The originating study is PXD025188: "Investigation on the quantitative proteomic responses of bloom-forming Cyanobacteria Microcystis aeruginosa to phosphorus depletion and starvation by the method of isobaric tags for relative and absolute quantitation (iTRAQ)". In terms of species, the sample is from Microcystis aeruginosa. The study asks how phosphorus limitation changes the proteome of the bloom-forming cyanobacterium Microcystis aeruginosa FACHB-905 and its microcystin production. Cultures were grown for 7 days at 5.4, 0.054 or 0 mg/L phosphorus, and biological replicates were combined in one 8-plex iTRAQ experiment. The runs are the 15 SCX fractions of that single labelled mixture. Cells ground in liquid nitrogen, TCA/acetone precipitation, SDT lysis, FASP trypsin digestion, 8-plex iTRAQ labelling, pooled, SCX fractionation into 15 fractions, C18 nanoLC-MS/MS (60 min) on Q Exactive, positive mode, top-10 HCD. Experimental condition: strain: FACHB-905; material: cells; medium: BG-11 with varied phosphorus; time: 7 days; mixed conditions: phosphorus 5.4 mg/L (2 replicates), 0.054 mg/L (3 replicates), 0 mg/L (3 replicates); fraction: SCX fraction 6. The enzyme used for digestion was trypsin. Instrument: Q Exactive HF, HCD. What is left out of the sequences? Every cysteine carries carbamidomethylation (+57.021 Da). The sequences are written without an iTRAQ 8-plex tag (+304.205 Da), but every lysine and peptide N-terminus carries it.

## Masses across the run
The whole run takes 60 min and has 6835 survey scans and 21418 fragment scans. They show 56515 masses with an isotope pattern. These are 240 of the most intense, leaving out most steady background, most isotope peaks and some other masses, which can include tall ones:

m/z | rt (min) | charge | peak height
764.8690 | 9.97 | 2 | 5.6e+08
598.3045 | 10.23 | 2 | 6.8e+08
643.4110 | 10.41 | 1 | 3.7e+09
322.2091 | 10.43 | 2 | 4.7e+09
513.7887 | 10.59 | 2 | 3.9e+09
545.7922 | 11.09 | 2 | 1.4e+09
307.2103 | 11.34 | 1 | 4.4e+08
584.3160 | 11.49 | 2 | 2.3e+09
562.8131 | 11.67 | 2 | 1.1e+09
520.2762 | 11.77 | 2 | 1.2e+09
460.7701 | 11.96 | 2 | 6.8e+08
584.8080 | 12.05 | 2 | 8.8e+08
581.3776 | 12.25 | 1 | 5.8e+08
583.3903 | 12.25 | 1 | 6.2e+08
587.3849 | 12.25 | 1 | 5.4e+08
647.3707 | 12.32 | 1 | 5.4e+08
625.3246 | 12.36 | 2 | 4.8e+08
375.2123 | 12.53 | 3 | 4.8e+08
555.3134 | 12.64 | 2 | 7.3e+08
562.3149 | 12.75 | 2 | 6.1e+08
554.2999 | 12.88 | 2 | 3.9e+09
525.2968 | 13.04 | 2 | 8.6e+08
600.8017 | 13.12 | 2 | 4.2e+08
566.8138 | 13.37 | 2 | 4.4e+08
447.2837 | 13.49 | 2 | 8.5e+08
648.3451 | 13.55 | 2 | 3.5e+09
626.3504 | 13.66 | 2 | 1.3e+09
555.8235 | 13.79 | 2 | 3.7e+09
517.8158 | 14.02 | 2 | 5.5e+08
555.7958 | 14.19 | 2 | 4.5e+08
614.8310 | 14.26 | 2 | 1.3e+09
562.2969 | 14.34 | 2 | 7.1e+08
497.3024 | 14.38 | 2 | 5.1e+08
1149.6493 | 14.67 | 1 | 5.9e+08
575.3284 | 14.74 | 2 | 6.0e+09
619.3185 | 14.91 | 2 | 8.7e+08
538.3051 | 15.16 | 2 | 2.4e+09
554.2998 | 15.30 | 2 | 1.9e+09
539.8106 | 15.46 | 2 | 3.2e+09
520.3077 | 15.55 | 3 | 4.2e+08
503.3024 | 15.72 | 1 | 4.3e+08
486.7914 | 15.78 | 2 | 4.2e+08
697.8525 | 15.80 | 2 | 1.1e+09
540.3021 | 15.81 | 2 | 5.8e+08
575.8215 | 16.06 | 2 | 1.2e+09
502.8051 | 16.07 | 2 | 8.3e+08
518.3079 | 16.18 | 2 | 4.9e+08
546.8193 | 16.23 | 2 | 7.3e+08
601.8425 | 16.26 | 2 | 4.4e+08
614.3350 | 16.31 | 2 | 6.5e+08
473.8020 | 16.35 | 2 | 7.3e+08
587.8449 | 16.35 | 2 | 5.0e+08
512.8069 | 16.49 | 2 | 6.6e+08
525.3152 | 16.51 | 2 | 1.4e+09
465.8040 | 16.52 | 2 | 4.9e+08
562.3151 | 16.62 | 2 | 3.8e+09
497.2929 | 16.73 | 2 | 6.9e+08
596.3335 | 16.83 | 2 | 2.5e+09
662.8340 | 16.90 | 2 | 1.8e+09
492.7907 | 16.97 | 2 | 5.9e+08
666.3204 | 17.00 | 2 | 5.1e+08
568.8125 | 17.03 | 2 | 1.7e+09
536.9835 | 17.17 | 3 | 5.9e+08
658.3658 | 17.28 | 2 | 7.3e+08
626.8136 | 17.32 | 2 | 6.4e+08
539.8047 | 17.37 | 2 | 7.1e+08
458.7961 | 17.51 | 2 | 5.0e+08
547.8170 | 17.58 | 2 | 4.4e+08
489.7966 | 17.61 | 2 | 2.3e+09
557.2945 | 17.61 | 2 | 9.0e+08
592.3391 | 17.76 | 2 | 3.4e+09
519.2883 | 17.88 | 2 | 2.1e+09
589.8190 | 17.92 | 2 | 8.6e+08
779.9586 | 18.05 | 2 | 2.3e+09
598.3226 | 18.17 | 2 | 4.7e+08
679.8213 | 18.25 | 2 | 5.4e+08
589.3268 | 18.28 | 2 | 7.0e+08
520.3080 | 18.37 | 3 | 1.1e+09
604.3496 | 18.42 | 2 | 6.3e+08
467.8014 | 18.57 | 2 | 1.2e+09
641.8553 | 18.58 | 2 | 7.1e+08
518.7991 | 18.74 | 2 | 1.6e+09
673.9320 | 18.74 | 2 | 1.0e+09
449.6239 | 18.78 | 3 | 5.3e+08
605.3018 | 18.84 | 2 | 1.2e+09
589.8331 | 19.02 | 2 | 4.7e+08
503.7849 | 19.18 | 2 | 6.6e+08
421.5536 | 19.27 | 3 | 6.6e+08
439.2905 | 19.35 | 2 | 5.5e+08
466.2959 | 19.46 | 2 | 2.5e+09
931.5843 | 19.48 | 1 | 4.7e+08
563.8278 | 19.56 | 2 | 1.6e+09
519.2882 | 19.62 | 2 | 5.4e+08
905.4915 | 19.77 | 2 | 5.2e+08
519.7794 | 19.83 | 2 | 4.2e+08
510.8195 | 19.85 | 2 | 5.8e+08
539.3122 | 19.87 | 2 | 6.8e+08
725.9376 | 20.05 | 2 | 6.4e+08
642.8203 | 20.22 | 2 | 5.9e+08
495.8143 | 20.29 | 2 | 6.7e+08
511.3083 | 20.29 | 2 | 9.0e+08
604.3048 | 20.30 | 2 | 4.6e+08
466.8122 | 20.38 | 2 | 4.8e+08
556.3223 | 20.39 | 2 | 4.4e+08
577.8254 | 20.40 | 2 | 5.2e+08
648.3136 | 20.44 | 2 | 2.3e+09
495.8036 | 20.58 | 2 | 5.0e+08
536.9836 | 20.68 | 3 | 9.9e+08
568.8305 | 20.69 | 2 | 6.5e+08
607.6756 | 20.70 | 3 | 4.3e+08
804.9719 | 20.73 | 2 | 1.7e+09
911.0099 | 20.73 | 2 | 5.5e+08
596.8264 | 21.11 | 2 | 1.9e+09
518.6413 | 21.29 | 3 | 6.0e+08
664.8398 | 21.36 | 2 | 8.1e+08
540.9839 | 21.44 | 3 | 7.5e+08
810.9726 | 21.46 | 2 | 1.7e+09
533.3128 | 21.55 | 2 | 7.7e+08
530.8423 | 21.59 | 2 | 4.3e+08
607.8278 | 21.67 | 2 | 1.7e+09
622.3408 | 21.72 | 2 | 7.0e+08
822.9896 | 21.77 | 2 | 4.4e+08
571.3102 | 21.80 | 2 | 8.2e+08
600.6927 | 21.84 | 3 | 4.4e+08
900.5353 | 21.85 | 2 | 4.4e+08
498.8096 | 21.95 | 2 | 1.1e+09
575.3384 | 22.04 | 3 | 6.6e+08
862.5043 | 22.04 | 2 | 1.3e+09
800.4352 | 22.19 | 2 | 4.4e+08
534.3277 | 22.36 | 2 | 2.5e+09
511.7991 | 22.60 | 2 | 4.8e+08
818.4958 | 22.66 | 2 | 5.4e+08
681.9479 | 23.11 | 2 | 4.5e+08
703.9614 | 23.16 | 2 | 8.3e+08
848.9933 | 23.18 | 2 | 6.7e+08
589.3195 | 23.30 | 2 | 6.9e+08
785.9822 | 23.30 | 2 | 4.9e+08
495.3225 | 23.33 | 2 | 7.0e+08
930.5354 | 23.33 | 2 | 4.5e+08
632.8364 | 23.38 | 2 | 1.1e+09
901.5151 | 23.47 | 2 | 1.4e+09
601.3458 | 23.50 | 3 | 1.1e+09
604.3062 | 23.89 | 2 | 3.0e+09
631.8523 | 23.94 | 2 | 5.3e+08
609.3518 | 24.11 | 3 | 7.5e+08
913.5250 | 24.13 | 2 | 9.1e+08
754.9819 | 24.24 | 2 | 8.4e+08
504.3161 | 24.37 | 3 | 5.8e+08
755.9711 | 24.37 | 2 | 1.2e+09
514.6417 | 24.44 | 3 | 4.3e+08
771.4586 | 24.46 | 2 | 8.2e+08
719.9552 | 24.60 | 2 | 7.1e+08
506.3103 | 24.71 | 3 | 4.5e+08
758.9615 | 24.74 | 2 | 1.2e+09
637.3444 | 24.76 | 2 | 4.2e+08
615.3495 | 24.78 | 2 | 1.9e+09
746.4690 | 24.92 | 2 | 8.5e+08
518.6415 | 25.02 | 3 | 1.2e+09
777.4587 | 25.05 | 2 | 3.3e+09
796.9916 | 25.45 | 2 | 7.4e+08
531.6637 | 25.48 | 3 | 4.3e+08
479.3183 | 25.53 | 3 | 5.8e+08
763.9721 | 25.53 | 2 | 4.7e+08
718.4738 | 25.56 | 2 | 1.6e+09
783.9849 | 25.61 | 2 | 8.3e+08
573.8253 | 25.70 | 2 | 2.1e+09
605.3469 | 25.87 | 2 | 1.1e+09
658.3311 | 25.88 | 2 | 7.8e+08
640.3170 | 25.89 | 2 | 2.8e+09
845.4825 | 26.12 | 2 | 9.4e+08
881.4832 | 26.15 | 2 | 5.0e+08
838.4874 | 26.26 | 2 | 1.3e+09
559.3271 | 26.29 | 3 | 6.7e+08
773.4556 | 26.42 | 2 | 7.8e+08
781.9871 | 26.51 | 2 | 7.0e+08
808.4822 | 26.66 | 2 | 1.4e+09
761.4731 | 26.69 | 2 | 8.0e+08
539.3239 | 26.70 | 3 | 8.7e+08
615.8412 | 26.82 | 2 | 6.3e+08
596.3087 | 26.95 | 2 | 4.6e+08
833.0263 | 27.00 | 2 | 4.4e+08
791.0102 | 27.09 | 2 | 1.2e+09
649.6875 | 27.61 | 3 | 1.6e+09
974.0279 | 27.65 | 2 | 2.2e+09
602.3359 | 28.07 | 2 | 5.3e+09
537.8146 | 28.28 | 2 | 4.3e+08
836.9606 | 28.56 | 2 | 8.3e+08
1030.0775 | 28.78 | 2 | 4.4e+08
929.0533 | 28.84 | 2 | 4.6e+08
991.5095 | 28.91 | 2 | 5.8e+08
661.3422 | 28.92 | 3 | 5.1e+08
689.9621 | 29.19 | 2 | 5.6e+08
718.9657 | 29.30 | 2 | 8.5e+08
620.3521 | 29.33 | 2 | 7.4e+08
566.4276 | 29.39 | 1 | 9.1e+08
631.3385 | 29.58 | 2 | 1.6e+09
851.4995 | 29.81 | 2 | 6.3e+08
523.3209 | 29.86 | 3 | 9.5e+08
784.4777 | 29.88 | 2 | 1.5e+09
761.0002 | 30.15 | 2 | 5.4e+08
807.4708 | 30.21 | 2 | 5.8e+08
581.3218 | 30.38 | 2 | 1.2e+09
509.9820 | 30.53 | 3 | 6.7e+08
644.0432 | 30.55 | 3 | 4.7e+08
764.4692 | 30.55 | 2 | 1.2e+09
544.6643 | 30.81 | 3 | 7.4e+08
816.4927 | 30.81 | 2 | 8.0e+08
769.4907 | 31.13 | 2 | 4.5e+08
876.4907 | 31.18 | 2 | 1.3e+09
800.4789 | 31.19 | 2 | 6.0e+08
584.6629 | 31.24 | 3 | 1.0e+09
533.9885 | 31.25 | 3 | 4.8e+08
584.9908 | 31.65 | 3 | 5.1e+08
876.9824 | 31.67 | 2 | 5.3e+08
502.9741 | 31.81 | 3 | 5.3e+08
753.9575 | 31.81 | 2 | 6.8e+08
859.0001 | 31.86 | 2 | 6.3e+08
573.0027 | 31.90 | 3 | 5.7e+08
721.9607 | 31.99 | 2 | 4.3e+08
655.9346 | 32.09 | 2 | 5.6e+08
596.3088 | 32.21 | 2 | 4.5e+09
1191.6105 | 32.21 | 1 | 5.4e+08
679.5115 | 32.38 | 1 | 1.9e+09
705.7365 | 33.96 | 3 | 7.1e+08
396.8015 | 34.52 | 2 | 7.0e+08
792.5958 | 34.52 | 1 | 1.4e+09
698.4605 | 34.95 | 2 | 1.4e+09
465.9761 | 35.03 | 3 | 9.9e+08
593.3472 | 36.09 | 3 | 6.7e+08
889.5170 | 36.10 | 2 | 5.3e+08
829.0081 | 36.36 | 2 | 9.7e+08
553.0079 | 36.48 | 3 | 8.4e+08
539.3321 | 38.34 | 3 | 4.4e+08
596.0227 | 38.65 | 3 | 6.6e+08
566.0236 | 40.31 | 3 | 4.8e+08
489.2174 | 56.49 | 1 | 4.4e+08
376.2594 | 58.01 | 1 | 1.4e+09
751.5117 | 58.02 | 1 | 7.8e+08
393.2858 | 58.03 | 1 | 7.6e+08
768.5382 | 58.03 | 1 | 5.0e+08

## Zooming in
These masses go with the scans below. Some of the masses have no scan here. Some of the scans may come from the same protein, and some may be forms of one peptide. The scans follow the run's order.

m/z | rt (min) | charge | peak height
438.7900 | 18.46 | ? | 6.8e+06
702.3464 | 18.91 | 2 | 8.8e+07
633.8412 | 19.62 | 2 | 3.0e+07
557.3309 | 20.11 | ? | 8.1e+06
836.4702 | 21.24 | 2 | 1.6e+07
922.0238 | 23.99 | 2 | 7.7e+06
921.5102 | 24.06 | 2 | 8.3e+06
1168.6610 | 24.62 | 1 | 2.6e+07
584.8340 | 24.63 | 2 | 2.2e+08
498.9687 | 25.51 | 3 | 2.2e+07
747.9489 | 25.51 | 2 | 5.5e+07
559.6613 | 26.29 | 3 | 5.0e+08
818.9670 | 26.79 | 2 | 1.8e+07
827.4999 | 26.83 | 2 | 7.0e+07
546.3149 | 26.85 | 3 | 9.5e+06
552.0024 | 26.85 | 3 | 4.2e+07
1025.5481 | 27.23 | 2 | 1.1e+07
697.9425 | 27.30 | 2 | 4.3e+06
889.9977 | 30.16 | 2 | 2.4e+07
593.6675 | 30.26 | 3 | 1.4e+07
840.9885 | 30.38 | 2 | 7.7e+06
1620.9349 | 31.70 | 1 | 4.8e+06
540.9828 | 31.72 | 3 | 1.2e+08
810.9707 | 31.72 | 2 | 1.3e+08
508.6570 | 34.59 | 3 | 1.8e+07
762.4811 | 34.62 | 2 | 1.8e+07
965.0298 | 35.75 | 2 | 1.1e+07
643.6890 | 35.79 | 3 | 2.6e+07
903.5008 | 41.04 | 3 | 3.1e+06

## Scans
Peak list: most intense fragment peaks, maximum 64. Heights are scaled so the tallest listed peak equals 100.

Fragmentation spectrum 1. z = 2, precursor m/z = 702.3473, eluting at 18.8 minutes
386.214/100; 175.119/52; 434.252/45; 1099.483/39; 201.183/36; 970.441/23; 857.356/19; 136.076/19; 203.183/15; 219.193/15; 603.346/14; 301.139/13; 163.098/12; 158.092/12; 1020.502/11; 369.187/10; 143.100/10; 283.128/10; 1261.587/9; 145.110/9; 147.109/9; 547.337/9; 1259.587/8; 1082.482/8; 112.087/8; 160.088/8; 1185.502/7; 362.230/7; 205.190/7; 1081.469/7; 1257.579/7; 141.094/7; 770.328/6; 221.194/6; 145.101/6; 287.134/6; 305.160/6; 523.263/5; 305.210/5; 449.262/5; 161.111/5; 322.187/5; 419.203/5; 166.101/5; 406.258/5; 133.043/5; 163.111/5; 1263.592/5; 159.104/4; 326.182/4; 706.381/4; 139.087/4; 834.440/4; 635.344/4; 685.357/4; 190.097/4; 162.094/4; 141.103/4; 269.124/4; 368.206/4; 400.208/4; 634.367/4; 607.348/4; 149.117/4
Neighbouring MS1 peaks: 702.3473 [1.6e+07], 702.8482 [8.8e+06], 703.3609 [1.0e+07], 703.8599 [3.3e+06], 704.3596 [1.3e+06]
Fragment assignments:
112.09 imm(R-NH3)
133.04 imm(C(cam))
158.09 y1-NH3
175.12 y1
305.16 y2-NH3
305.21 cleaved tag
322.19 y2
406.26 a1
419.20 y3-NH3
434.25 b1
523.26 y4
547.34 b2
634.37 b3
770.33 y6
857.36 y7
970.44 y8
What it could be: {"EISSCSNFR": 0.99}

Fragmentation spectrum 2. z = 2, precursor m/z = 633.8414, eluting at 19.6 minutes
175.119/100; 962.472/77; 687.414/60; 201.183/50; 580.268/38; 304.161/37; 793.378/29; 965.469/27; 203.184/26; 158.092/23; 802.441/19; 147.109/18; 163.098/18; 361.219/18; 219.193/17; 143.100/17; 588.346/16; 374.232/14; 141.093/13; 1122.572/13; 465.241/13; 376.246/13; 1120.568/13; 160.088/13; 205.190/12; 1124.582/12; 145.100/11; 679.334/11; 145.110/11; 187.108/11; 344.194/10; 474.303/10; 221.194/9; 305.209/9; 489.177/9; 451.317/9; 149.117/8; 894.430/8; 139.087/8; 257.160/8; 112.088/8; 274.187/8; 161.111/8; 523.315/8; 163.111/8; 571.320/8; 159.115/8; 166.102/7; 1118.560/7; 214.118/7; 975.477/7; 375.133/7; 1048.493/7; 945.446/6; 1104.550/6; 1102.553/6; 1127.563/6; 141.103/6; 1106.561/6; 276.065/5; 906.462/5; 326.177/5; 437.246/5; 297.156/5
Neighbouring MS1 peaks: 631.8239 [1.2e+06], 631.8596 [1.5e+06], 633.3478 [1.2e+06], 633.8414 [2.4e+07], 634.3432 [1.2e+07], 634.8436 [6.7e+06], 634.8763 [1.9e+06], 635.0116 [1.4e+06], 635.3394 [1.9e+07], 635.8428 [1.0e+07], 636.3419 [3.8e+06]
Fragment assignments:
112.09 imm(R-NH3)
158.09 y1-NH3
175.12 y1
257.16 y2-NH3
274.19 y2
344.19 y3-NH3
361.22 y3
437.25 a1
465.24 b1
474.30 y4
571.32 y5-NH3
580.27 b2
588.35 y5
679.33 b3
687.41 y6
793.38 b4
802.44 y7
906.46 b5
What it could be: {"CDVNISVR": 0.99}

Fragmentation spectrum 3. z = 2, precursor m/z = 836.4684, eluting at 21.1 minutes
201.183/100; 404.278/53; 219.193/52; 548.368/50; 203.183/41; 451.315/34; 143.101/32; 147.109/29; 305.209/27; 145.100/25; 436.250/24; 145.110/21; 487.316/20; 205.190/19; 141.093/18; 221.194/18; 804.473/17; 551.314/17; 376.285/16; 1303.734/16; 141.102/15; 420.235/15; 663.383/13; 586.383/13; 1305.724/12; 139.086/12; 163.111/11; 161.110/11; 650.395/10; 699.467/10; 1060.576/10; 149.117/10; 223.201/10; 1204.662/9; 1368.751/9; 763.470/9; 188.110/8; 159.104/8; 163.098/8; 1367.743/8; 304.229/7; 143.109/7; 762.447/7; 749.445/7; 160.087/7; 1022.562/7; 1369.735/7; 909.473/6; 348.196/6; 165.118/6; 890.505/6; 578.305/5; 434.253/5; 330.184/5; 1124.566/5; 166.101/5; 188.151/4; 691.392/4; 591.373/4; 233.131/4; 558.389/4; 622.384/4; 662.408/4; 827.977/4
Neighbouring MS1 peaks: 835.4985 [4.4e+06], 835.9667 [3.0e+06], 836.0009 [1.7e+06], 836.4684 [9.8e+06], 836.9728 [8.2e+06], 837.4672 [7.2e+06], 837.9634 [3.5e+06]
Fragment assignments:
305.21 cleaved tag
376.29 a1
404.28 b1
451.32 y1
487.32 b2-CH4SO
548.37 y2
551.31 b2
586.38 b3-CH4SO
622.38 a3
650.40 b3
662.41 y3
699.47 b4-CH4SO
749.45 y4
763.47 b4
804.47 precursor-CH4SO++
909.47 y5
1022.56 y6
1060.58 b7-CH4SO
1124.57 b7
1204.66 y8-CH4SO
What it could be: {"VM[Oxidation]VICSNPK": 0.99}

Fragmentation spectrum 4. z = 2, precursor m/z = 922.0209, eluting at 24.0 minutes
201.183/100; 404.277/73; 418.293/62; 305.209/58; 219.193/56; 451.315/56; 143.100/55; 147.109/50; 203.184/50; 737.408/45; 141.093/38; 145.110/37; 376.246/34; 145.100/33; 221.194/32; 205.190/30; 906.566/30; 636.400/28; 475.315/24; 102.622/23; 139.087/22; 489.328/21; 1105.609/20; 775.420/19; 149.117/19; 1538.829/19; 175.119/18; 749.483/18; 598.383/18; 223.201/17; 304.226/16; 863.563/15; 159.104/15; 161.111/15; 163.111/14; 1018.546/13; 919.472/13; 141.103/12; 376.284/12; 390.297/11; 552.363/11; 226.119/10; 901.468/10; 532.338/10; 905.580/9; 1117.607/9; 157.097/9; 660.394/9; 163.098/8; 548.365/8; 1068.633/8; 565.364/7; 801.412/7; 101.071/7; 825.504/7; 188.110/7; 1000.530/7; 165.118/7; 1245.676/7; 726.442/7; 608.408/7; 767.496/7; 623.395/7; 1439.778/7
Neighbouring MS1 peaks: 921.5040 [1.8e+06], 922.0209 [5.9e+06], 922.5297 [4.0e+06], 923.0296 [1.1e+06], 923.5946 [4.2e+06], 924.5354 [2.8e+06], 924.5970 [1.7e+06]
Fragment assignments:
101.07 imm(Q)
305.21 cleaved tag
390.30 a1
418.29 b1
451.32 y1
552.36 y2
565.36 b2
623.40 y3
737.41 b4
1105.61 y7
What it could be: {"IFGDPQEQATK with an M+1 precursor": 0.99}

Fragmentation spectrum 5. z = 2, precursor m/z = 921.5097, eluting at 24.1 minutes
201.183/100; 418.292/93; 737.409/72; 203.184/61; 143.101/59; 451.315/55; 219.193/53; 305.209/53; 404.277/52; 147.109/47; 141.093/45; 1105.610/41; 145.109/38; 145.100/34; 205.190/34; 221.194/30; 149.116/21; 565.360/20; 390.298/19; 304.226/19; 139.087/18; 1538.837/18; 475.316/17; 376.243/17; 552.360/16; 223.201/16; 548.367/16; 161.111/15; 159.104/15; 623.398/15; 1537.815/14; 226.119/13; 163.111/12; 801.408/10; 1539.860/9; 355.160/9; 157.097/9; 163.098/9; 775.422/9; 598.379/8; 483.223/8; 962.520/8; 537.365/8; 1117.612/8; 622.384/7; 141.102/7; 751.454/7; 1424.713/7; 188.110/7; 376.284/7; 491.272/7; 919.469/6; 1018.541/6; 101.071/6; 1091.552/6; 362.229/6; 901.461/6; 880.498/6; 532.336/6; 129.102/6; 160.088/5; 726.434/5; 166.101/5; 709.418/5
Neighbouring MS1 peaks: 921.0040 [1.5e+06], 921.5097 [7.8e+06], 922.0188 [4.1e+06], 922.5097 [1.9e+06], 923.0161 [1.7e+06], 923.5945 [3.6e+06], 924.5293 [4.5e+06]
Fragment assignments:
101.07 imm(Q)
305.21 cleaved tag
355.16 PQE internal
390.30 a1
418.29 b1
451.32 y1
537.37 a2
552.36 y2
565.36 b2
622.38 b3
623.40 y3
709.42 a4
737.41 b4
751.45 y4
880.50 y5
962.52 b6
1091.55 b7
1105.61 y7
1424.71 y10
What it could be: {"IFGDPQEQATK": 0.99}

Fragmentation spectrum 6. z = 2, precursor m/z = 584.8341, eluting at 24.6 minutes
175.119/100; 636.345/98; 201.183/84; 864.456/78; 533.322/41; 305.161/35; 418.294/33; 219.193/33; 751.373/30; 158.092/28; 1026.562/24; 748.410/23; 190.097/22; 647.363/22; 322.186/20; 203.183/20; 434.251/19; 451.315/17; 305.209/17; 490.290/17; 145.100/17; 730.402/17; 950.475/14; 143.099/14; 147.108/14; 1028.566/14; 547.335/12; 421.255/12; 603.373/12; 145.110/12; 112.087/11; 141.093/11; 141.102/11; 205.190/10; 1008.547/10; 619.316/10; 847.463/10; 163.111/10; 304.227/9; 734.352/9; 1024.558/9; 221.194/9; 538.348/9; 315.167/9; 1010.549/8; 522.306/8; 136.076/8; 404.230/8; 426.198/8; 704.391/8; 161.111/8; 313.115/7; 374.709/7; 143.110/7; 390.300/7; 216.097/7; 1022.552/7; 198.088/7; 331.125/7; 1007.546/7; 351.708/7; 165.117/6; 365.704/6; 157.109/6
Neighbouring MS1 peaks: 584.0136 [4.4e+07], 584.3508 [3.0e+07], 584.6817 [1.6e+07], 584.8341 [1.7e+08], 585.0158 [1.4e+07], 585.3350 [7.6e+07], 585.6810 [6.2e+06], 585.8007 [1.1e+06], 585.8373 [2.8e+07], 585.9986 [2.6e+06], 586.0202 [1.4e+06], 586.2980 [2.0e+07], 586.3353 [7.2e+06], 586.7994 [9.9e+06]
Fragment assignments:
112.09 imm(R-NH3)
157.11 y1-H2O
158.09 y1-NH3
175.12 y1
198.09 NT-H2O internal
216.10 NT internal
305.16 y2-NH3
313.12 DNT-H2O internal
315.17 NTV internal
322.19 y2
331.13 DNT internal
390.30 a1
404.23 y3-NH3
418.29 b1
421.26 y3
522.31 y4
533.32 b2
619.32 y5-NH3
636.35 y5
647.36 b3
730.40 b4-H2O
734.35 y6-NH3
748.41 b4
751.37 y6
What it could be: {"LDNTVFR": 0.99}

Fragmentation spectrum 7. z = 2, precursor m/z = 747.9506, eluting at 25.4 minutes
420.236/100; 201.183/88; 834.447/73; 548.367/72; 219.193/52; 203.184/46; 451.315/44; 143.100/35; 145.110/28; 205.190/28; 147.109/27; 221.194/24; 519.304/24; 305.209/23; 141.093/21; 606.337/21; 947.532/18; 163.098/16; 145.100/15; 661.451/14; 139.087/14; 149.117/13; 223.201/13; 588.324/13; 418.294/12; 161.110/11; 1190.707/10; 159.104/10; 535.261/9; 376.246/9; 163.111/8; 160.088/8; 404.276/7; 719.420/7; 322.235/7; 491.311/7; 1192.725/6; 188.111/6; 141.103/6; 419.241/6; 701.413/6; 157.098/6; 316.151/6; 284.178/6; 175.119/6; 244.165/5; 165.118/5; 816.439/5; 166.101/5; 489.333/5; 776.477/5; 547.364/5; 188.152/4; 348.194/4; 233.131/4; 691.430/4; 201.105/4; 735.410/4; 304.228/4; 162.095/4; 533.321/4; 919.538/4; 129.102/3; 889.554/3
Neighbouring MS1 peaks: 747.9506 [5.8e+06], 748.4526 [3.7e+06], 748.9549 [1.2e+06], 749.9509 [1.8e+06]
Fragment assignments:
305.21 cleaved tag
316.15 SIN[Deamidated] internal
420.24 b1
451.32 y1
491.31 a2
519.30 b2
548.37 y2
588.32 b3-H2O
606.34 b3
661.45 y3
691.43 a4
701.41 b4-H2O
719.42 b4
776.48 y4
816.44 b5-H2O
834.45 b5
889.55 y5
919.54 a6
947.53 b6
What it could be: {"DVSIN[Deamidated]IPK": 0.99}

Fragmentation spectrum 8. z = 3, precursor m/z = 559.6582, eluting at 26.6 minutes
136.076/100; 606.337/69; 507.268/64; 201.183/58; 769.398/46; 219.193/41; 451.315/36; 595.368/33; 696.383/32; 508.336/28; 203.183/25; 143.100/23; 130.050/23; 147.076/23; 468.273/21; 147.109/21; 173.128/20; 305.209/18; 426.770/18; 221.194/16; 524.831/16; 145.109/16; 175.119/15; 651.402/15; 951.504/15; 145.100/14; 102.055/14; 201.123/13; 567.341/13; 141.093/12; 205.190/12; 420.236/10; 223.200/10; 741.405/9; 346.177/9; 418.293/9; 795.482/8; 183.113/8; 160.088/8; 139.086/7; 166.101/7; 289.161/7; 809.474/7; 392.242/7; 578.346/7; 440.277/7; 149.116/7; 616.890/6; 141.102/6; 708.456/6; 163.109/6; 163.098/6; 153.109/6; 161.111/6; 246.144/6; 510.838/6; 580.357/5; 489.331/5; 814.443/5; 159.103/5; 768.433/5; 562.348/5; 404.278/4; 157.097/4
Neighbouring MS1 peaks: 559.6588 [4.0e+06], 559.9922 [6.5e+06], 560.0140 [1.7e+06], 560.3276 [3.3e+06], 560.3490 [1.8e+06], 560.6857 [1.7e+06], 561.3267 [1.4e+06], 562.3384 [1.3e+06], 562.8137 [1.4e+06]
Fragment assignments:
136.08 imm(Y)
305.21 cleaved tag
392.24 b1
451.32 y1
507.27 b2
508.34 y2
578.35 a3
595.37 y3
606.34 b3
708.46 y4
741.41 a4
769.40 b4
795.48 y5
951.50 b6-H2O
What it could be: {"SDVYISLSGK": 0.99}

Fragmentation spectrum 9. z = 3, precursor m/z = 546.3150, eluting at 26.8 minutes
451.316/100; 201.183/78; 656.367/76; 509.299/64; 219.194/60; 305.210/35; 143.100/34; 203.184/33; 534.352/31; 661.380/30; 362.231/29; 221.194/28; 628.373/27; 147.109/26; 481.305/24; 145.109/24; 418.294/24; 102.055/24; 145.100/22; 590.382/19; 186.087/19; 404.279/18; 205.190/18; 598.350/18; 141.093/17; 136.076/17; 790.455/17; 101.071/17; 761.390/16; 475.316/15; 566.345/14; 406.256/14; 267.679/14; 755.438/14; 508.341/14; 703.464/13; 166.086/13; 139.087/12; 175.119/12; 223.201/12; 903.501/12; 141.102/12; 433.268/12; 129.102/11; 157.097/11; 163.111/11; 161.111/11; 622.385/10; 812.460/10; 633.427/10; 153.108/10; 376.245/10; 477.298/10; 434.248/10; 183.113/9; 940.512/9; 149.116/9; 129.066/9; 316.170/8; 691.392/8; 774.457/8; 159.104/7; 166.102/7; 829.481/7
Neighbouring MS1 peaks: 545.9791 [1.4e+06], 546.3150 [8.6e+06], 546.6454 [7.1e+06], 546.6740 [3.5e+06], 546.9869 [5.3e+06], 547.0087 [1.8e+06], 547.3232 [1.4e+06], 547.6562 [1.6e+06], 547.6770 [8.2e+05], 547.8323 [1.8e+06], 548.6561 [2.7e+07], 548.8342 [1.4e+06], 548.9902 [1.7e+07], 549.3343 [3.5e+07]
Fragment assignments:
101.07 imm(Q)
305.21 cleaved tag
362.23 b1
451.32 y1
481.31 a2
509.30 b2
534.35 y2-CH4SO
598.35 y2
628.37 a3
656.37 b3
755.44 b4
812.46 b5
940.51 b6
What it could be: {"GFFVGQVM[Oxidation]K": 0.99}

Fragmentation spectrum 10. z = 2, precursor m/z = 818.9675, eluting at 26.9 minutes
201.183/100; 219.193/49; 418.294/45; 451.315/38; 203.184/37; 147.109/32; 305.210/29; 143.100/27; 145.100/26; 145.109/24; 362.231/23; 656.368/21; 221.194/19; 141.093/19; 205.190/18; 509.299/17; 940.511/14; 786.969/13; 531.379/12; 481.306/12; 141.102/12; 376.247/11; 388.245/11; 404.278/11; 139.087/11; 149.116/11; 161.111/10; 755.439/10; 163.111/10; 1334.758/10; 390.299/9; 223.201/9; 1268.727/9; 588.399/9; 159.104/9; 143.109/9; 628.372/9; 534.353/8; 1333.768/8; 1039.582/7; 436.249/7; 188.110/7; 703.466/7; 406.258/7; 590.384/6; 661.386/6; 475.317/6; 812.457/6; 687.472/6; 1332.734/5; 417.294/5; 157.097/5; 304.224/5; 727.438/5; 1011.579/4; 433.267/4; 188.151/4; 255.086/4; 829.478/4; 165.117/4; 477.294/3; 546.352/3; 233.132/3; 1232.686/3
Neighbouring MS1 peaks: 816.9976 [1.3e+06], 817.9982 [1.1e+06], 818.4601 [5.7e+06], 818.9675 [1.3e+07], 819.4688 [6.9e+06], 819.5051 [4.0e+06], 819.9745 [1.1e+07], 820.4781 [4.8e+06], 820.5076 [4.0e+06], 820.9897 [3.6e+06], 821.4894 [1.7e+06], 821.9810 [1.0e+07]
Same neutral mass as scan 9, in a different charge state and at about the same time. Recurring here: scan 9's b1, b2, b3, b4, b5, b6 and y1.
Fragment assignments:
305.21 cleaved tag
362.23 b1
451.32 y1
481.31 a2
509.30 b2
534.35 y2-CH4SO
628.37 a3
656.37 b3
727.44 a4
755.44 b4
786.97 precursor-CH4SO++
812.46 b5
940.51 b6
1039.58 b7
What it could be: {"GFFVGQVM[Oxidation]K": 0.99}

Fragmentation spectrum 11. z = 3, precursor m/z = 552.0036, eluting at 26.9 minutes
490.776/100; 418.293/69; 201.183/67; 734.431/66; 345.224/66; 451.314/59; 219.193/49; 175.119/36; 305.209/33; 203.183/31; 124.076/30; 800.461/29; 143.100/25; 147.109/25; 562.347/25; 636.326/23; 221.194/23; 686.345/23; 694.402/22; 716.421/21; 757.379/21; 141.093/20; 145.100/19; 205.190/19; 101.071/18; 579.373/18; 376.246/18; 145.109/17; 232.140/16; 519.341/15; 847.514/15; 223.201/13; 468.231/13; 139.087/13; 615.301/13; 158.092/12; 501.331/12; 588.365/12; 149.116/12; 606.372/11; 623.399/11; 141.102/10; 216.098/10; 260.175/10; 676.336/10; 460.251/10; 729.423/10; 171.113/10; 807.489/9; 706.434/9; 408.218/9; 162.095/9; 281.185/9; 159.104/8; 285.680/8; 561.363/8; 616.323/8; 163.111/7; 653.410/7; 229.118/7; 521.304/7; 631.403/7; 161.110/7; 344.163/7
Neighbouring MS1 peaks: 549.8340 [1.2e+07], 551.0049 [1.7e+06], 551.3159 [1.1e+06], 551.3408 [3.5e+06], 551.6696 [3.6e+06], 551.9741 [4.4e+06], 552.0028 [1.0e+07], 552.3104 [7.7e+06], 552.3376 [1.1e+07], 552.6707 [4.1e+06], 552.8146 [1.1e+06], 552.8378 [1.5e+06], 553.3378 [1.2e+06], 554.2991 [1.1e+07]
Fragment assignments:
101.07 imm(Q)
305.21 cleaved tag
418.29 b1
451.31 y1
501.33 b2-H2O
519.34 b2
561.36 y2-H2O
562.35 y2-NH3
579.37 y2
588.37 b3-H2O
606.37 b3
694.40 y3
706.43 a4
716.42 b4-H2O
734.43 b4
807.49 y4
847.51 b5
What it could be: {"LTSQILDQK": 0.99}

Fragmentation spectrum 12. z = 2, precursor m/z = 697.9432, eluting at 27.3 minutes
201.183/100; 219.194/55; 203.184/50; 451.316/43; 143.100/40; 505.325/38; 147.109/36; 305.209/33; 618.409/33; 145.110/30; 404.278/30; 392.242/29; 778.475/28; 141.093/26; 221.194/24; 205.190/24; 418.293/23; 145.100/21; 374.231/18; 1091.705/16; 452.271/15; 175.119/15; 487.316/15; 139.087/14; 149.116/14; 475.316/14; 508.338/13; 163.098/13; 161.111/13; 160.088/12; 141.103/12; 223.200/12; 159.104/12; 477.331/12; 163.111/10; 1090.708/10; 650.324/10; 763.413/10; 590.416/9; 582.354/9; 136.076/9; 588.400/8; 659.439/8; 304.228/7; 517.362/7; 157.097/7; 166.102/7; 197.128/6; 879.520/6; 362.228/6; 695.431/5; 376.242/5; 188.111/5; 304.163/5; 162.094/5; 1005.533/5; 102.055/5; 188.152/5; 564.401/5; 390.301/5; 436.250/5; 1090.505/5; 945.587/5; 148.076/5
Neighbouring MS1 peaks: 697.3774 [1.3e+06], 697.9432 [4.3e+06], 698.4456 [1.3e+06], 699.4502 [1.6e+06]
Fragment assignments:
305.21 cleaved tag
390.30 a1
418.29 b1
451.32 y1
452.27 y6-NH3++
475.32 b2
508.34 y2
588.40 b3
659.44 b4
What it could be: {"LGLAIDGK": 0.90}

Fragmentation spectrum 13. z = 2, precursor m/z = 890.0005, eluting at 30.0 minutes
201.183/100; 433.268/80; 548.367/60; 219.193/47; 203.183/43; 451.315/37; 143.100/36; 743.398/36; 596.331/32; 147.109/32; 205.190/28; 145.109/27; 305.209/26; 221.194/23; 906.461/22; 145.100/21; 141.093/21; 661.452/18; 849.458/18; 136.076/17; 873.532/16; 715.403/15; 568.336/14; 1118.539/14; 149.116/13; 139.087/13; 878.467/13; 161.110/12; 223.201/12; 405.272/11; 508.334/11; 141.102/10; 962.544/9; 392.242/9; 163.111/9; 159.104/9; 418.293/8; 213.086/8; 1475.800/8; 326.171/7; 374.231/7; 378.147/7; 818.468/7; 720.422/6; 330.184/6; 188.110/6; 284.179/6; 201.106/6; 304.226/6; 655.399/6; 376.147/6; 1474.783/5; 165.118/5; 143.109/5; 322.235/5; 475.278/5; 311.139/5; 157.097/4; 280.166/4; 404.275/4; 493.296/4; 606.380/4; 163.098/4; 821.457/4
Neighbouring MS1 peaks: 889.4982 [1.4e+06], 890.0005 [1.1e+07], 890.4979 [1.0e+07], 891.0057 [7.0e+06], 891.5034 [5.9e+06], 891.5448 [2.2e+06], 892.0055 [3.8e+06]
Fragment assignments:
136.08 imm(Y)
305.21 cleaved tag
326.17 PDL internal
376.15 YPD internal
405.27 a1
433.27 b1
451.32 y1
548.37 y2
568.34 a2
596.33 b2
661.45 y3
715.40 a3
743.40 b3
873.53 y5
878.47 a4
906.46 b4
1118.54 b6
What it could be: {"QYFYPDLPK": 0.99}

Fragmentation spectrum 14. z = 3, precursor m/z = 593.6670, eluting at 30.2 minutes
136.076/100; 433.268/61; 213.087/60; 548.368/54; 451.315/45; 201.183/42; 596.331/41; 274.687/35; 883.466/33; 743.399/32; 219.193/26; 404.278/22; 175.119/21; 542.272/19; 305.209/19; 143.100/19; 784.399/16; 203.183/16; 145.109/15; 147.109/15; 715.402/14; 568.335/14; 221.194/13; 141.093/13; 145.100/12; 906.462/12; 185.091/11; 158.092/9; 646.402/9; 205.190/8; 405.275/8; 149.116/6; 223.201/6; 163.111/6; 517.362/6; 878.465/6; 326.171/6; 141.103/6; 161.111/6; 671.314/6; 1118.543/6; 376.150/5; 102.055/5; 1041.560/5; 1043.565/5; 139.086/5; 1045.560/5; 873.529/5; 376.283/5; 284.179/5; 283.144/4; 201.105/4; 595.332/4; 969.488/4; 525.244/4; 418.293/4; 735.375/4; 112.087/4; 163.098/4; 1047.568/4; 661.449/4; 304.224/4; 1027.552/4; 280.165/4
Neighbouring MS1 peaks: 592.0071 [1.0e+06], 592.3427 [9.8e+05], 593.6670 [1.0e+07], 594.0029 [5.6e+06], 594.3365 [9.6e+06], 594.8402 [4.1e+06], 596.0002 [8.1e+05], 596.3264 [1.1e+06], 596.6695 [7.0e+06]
Same neutral mass as scan 13, at another charge and at about the same time. Recurring here: scan 13's b2, b3, b4, b6, y1, y2, y3 and y5.
Fragment assignments:
136.08 imm(Y)
185.09 PD-CO internal
213.09 PD internal
274.69 y2++
305.21 cleaved tag
326.17 PDL internal
376.15 YPD internal
405.28 a1
433.27 b1
451.32 y1
548.37 y2
568.34 a2
596.33 b2
661.45 y3
715.40 a3
743.40 b3
873.53 y5
878.47 a4
906.46 b4
1118.54 b6
What it could be: {"QYFYPDLPK": 0.99}

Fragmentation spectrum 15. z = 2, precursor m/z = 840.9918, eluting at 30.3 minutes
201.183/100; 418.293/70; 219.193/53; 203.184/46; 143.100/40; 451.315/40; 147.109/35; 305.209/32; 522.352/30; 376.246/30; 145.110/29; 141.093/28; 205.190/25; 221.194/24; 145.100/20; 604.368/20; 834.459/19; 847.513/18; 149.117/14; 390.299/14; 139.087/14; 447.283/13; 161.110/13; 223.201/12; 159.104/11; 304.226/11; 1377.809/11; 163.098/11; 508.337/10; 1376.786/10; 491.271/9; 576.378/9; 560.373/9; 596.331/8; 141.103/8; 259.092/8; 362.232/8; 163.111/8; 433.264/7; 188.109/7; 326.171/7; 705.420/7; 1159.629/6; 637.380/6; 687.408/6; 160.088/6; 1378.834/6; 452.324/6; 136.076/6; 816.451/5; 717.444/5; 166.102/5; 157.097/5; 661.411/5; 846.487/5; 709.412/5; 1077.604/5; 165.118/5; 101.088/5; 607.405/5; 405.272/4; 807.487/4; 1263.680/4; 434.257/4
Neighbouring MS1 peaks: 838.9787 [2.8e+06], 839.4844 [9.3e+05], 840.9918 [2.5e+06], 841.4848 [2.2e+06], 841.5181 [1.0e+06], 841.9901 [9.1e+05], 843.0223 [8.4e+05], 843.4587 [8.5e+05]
Fragment assignments:
305.21 cleaved tag
326.17 PID internal
390.30 a1
418.29 b1
451.32 y1
522.35 y2
576.38 a2
604.37 b2
637.38 y3
687.41 b3-H2O
705.42 b3
816.45 b4-H2O
834.46 b4
847.51 y5
1077.60 y7
1159.63 b7
1263.68 y8
What it could be: {"LWTEPIDAK": 0.99}

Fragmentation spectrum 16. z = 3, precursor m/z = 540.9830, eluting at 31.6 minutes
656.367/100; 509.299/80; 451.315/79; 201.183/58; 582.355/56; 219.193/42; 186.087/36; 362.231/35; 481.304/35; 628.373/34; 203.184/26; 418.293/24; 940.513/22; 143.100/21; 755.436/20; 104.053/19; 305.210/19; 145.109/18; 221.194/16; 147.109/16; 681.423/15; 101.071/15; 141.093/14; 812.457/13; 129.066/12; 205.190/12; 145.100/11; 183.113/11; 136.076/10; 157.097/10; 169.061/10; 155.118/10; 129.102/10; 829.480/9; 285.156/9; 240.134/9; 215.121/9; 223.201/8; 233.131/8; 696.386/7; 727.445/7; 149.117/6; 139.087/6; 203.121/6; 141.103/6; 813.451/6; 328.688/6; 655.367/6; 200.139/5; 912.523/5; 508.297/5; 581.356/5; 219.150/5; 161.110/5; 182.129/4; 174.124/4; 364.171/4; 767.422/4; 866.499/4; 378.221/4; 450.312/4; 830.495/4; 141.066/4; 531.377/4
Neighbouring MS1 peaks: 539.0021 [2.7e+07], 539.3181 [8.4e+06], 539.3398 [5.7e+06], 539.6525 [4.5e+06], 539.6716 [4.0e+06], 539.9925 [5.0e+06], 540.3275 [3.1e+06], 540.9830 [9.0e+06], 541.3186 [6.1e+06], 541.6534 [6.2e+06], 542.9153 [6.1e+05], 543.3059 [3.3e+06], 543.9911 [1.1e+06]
Relative to scan 10, the neutral mass is about 15.99 Da lighter. Recurring here: scan 10's b1, b2, b3, b4, b5, b6 and y1.
Fragment assignments:
101.07 imm(Q)
104.05 imm(M)
129.10 VG-CO internal
157.10 VG internal
186.09 GQ internal
285.16 VGQ internal
305.21 cleaved tag
362.23 b1
451.32 y1
481.30 a2
509.30 b2
582.36 y2
628.37 a3
656.37 b3
681.42 y3
727.45 a4
755.44 b4
812.46 b5
866.50 y5
912.52 a6
940.51 b6
What it could be: {"GFFVGQVMK": 0.99}

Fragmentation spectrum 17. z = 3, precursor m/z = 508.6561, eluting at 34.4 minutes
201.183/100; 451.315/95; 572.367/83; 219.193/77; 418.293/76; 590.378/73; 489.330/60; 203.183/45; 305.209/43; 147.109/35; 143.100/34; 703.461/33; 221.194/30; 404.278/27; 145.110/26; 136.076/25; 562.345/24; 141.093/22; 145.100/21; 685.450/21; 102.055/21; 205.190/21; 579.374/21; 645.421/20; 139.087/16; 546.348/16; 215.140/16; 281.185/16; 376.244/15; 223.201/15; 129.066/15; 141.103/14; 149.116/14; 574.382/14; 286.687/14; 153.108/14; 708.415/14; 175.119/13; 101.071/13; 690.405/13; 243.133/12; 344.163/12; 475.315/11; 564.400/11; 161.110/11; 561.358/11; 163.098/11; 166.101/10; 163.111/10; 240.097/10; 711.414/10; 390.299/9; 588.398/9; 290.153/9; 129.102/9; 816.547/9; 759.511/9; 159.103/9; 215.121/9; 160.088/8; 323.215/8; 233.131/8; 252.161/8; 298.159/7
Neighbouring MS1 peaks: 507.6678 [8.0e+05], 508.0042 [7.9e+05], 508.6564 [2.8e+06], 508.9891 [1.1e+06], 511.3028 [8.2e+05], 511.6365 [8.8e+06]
Fragment assignments:
101.07 imm(Q)
102.06 imm(E)
305.21 cleaved tag
390.30 a1
418.29 b1
451.32 y1
489.33 b2
561.36 y2-H2O
562.35 y2-NH3
572.37 b3-H2O
579.37 y2
590.38 b3
685.45 b4-H2O
690.41 y3-H2O
703.46 b4
708.42 y3
816.55 b5
What it could be: {"IATILEQK": 0.99}

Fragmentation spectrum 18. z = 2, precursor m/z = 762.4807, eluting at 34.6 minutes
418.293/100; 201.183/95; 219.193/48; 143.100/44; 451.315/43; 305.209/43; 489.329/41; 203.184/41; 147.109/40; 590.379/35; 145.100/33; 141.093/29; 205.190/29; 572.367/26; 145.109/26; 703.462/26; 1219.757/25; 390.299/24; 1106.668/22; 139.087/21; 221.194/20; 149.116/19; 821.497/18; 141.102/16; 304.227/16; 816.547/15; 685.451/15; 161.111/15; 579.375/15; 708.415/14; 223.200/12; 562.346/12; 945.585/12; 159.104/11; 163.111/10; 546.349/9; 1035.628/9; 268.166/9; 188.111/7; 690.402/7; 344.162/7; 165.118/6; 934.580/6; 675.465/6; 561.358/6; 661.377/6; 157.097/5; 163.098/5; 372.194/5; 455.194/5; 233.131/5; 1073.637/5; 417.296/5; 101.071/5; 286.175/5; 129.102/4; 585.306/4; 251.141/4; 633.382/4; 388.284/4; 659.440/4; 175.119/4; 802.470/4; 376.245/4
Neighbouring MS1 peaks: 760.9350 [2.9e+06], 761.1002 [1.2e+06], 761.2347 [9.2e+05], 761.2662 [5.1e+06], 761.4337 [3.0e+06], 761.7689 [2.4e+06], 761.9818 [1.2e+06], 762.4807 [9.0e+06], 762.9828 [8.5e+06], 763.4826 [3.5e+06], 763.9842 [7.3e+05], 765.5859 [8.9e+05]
The same neutral mass as scan 17, in a different charge state and at about the same time. Recurring here: scan 17's b1, b2, b3, b4, b5, y1, y2 and y3.
Fragment assignments:
101.07 imm(Q)
268.17 ATI-H2O internal
286.18 ATI internal
305.21 cleaved tag
390.30 a1
418.29 b1
451.32 y1
489.33 b2
561.36 y2-H2O
562.35 y2-NH3
572.37 b3-H2O
579.38 y2
590.38 b3
675.47 a4
685.45 b4-H2O
690.40 y3-H2O
703.46 b4
708.42 y3
816.55 b5
821.50 y4
934.58 y5
945.59 b6
1035.63 y6
1073.64 b7
1106.67 y7
What it could be: {"IATILEQK": 0.99}

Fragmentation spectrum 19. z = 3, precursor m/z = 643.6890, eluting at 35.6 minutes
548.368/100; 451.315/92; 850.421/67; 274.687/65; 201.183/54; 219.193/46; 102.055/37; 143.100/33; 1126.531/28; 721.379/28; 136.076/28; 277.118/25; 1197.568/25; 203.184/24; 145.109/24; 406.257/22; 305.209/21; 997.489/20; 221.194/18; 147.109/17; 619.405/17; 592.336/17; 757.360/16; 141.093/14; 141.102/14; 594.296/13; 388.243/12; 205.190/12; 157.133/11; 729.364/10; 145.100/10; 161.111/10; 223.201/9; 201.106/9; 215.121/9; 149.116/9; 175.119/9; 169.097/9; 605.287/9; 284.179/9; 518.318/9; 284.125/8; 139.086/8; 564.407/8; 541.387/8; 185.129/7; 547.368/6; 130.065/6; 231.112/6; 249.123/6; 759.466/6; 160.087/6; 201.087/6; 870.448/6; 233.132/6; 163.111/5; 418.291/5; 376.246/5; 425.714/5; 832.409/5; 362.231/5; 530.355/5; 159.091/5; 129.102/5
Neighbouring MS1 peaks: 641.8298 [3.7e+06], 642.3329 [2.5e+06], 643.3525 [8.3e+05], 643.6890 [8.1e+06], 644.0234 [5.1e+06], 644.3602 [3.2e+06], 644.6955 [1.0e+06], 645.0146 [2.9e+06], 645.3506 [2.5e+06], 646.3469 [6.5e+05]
Fragment assignments:
102.06 imm(E)
274.69 y2++
305.21 cleaved tag
362.23 b1
451.32 y1
530.36 y2-H2O
548.37 y2
721.38 b4
832.41 b5-H2O
850.42 b5
What it could be: {"GVQ[Deamidated]MEIRFN[Deamidated]PK": 0.90}

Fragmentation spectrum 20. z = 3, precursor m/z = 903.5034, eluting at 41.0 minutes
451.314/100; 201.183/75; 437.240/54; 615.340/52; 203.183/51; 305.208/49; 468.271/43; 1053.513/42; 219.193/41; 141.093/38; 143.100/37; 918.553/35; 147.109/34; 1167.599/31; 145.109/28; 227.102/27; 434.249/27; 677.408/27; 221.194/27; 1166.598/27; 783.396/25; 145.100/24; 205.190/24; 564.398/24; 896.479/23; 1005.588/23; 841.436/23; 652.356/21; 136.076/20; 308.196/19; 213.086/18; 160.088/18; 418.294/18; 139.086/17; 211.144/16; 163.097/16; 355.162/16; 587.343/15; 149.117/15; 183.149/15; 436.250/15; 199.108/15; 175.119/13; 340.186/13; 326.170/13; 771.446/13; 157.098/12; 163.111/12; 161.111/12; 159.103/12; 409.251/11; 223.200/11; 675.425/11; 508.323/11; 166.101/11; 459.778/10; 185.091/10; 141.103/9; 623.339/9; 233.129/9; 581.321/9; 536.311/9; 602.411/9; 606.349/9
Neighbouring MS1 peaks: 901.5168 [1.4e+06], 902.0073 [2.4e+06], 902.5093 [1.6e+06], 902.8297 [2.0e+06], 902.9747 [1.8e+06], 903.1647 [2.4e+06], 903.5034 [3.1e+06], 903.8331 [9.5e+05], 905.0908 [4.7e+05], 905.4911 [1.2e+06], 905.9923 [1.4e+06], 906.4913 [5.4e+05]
Fragment assignments:
136.08 imm(Y)
308.20 LPP internal
326.17 PDL internal
340.19 PLE internal
355.16 PEQ internal
437.24 PPLE internal
451.31 y1
459.78 y5++
468.27 b1
564.40 y2
587.34 a2
615.34 b2
623.34 PPLEVS internal
675.43 y3-NH3
841.44 b4
918.55 y5
1005.59 y6
1053.51 b6
1166.60 b7
1167.60 b7 isotope
What it could be: {"YFPEPDLPPLEVSPEQLK with an M+2 precursor": 0.99}

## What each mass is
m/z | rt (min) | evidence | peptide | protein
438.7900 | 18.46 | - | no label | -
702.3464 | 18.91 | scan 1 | EISSCSNFR | serS
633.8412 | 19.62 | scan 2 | CDVNISVR | gatB
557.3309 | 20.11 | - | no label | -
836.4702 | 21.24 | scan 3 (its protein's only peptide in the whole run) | VM[Oxidation]VICSNPK | rpmJ (rests on one peptide)
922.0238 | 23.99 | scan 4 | IFGDPQEQATK with an M+1 precursor | pstB
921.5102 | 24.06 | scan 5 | IFGDPQEQATK | pstB
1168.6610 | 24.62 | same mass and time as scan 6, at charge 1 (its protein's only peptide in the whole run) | LDNTVFR | rpsD (rests on one peptide)
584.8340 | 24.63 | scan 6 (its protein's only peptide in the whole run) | LDNTVFR | rpsD (rests on one peptide)
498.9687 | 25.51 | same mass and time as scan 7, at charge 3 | DVSIN[Deamidated]IPK | pstB
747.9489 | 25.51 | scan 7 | DVSIN[Deamidated]IPK | pstB
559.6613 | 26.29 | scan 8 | SDVYISLSGK | inositol-phosphate phosphatase (B0JT37)
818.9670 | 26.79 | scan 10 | GFFVGQVM[Oxidation]K | gatB
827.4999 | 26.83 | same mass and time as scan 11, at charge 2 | LTSQILDQK | gatB
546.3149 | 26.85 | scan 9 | GFFVGQVM[Oxidation]K | gatB
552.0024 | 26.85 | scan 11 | LTSQILDQK | gatB
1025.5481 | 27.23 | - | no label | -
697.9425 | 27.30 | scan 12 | LGLAIDGK | gatB
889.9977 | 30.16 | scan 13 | QYFYPDLPK | gatB
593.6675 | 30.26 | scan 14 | QYFYPDLPK | gatB
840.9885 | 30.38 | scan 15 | LWTEPIDAK | Nuclease subunit of the excinuclease complex (B0JQ81)
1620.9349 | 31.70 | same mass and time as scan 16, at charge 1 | GFFVGQVMK | gatB
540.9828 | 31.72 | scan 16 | GFFVGQVMK | gatB
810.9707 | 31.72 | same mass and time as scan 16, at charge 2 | GFFVGQVMK | gatB
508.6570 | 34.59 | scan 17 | IATILEQK | inositol-phosphate phosphatase (B0JT37)
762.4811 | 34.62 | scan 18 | IATILEQK | inositol-phosphate phosphatase (B0JT37)
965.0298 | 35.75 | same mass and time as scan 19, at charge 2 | GVQ[Deamidated]MEIRFN[Deamidated]PK | Nuclease subunit of the excinuclease complex (B0JQ81)
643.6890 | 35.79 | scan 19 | GVQ[Deamidated]MEIRFN[Deamidated]PK | Nuclease subunit of the excinuclease complex (B0JQ81)
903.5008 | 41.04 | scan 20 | YFPEPDLPPLEVSPEQLK with an M+2 precursor | gatB

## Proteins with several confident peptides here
- Scans 2, 9, 10, 11, 12, 13, 14, 16 and 20: 6 peptides of Aspartyl/glutamyl-tRNA(Asn/Gln) amidotransferase subunit B (gatB, B0JN51). These scans cover residues 65-72, 83-91, 207-214, 285-302, 461-469 and 479-487 of its 490 residues.
- Scans 4, 5 and 7: 2 peptides of Phosphate transport ATP-binding protein (pstB, B0JWH7). These scans cover residues 31-38 and 249-259 of its 267 residues.
- Scans 8, 17 and 18: 2 peptides of inositol-phosphate phosphatase (MAE_12590, B0JT37). These scans cover residues 205-222 of its 291 residues.
- Scans 15 and 19: 2 peptides of Nuclease subunit of the excinuclease complex (MAE_07180, B0JQ81). These scans cover residues 105-113 and 155-165 of its 175 residues.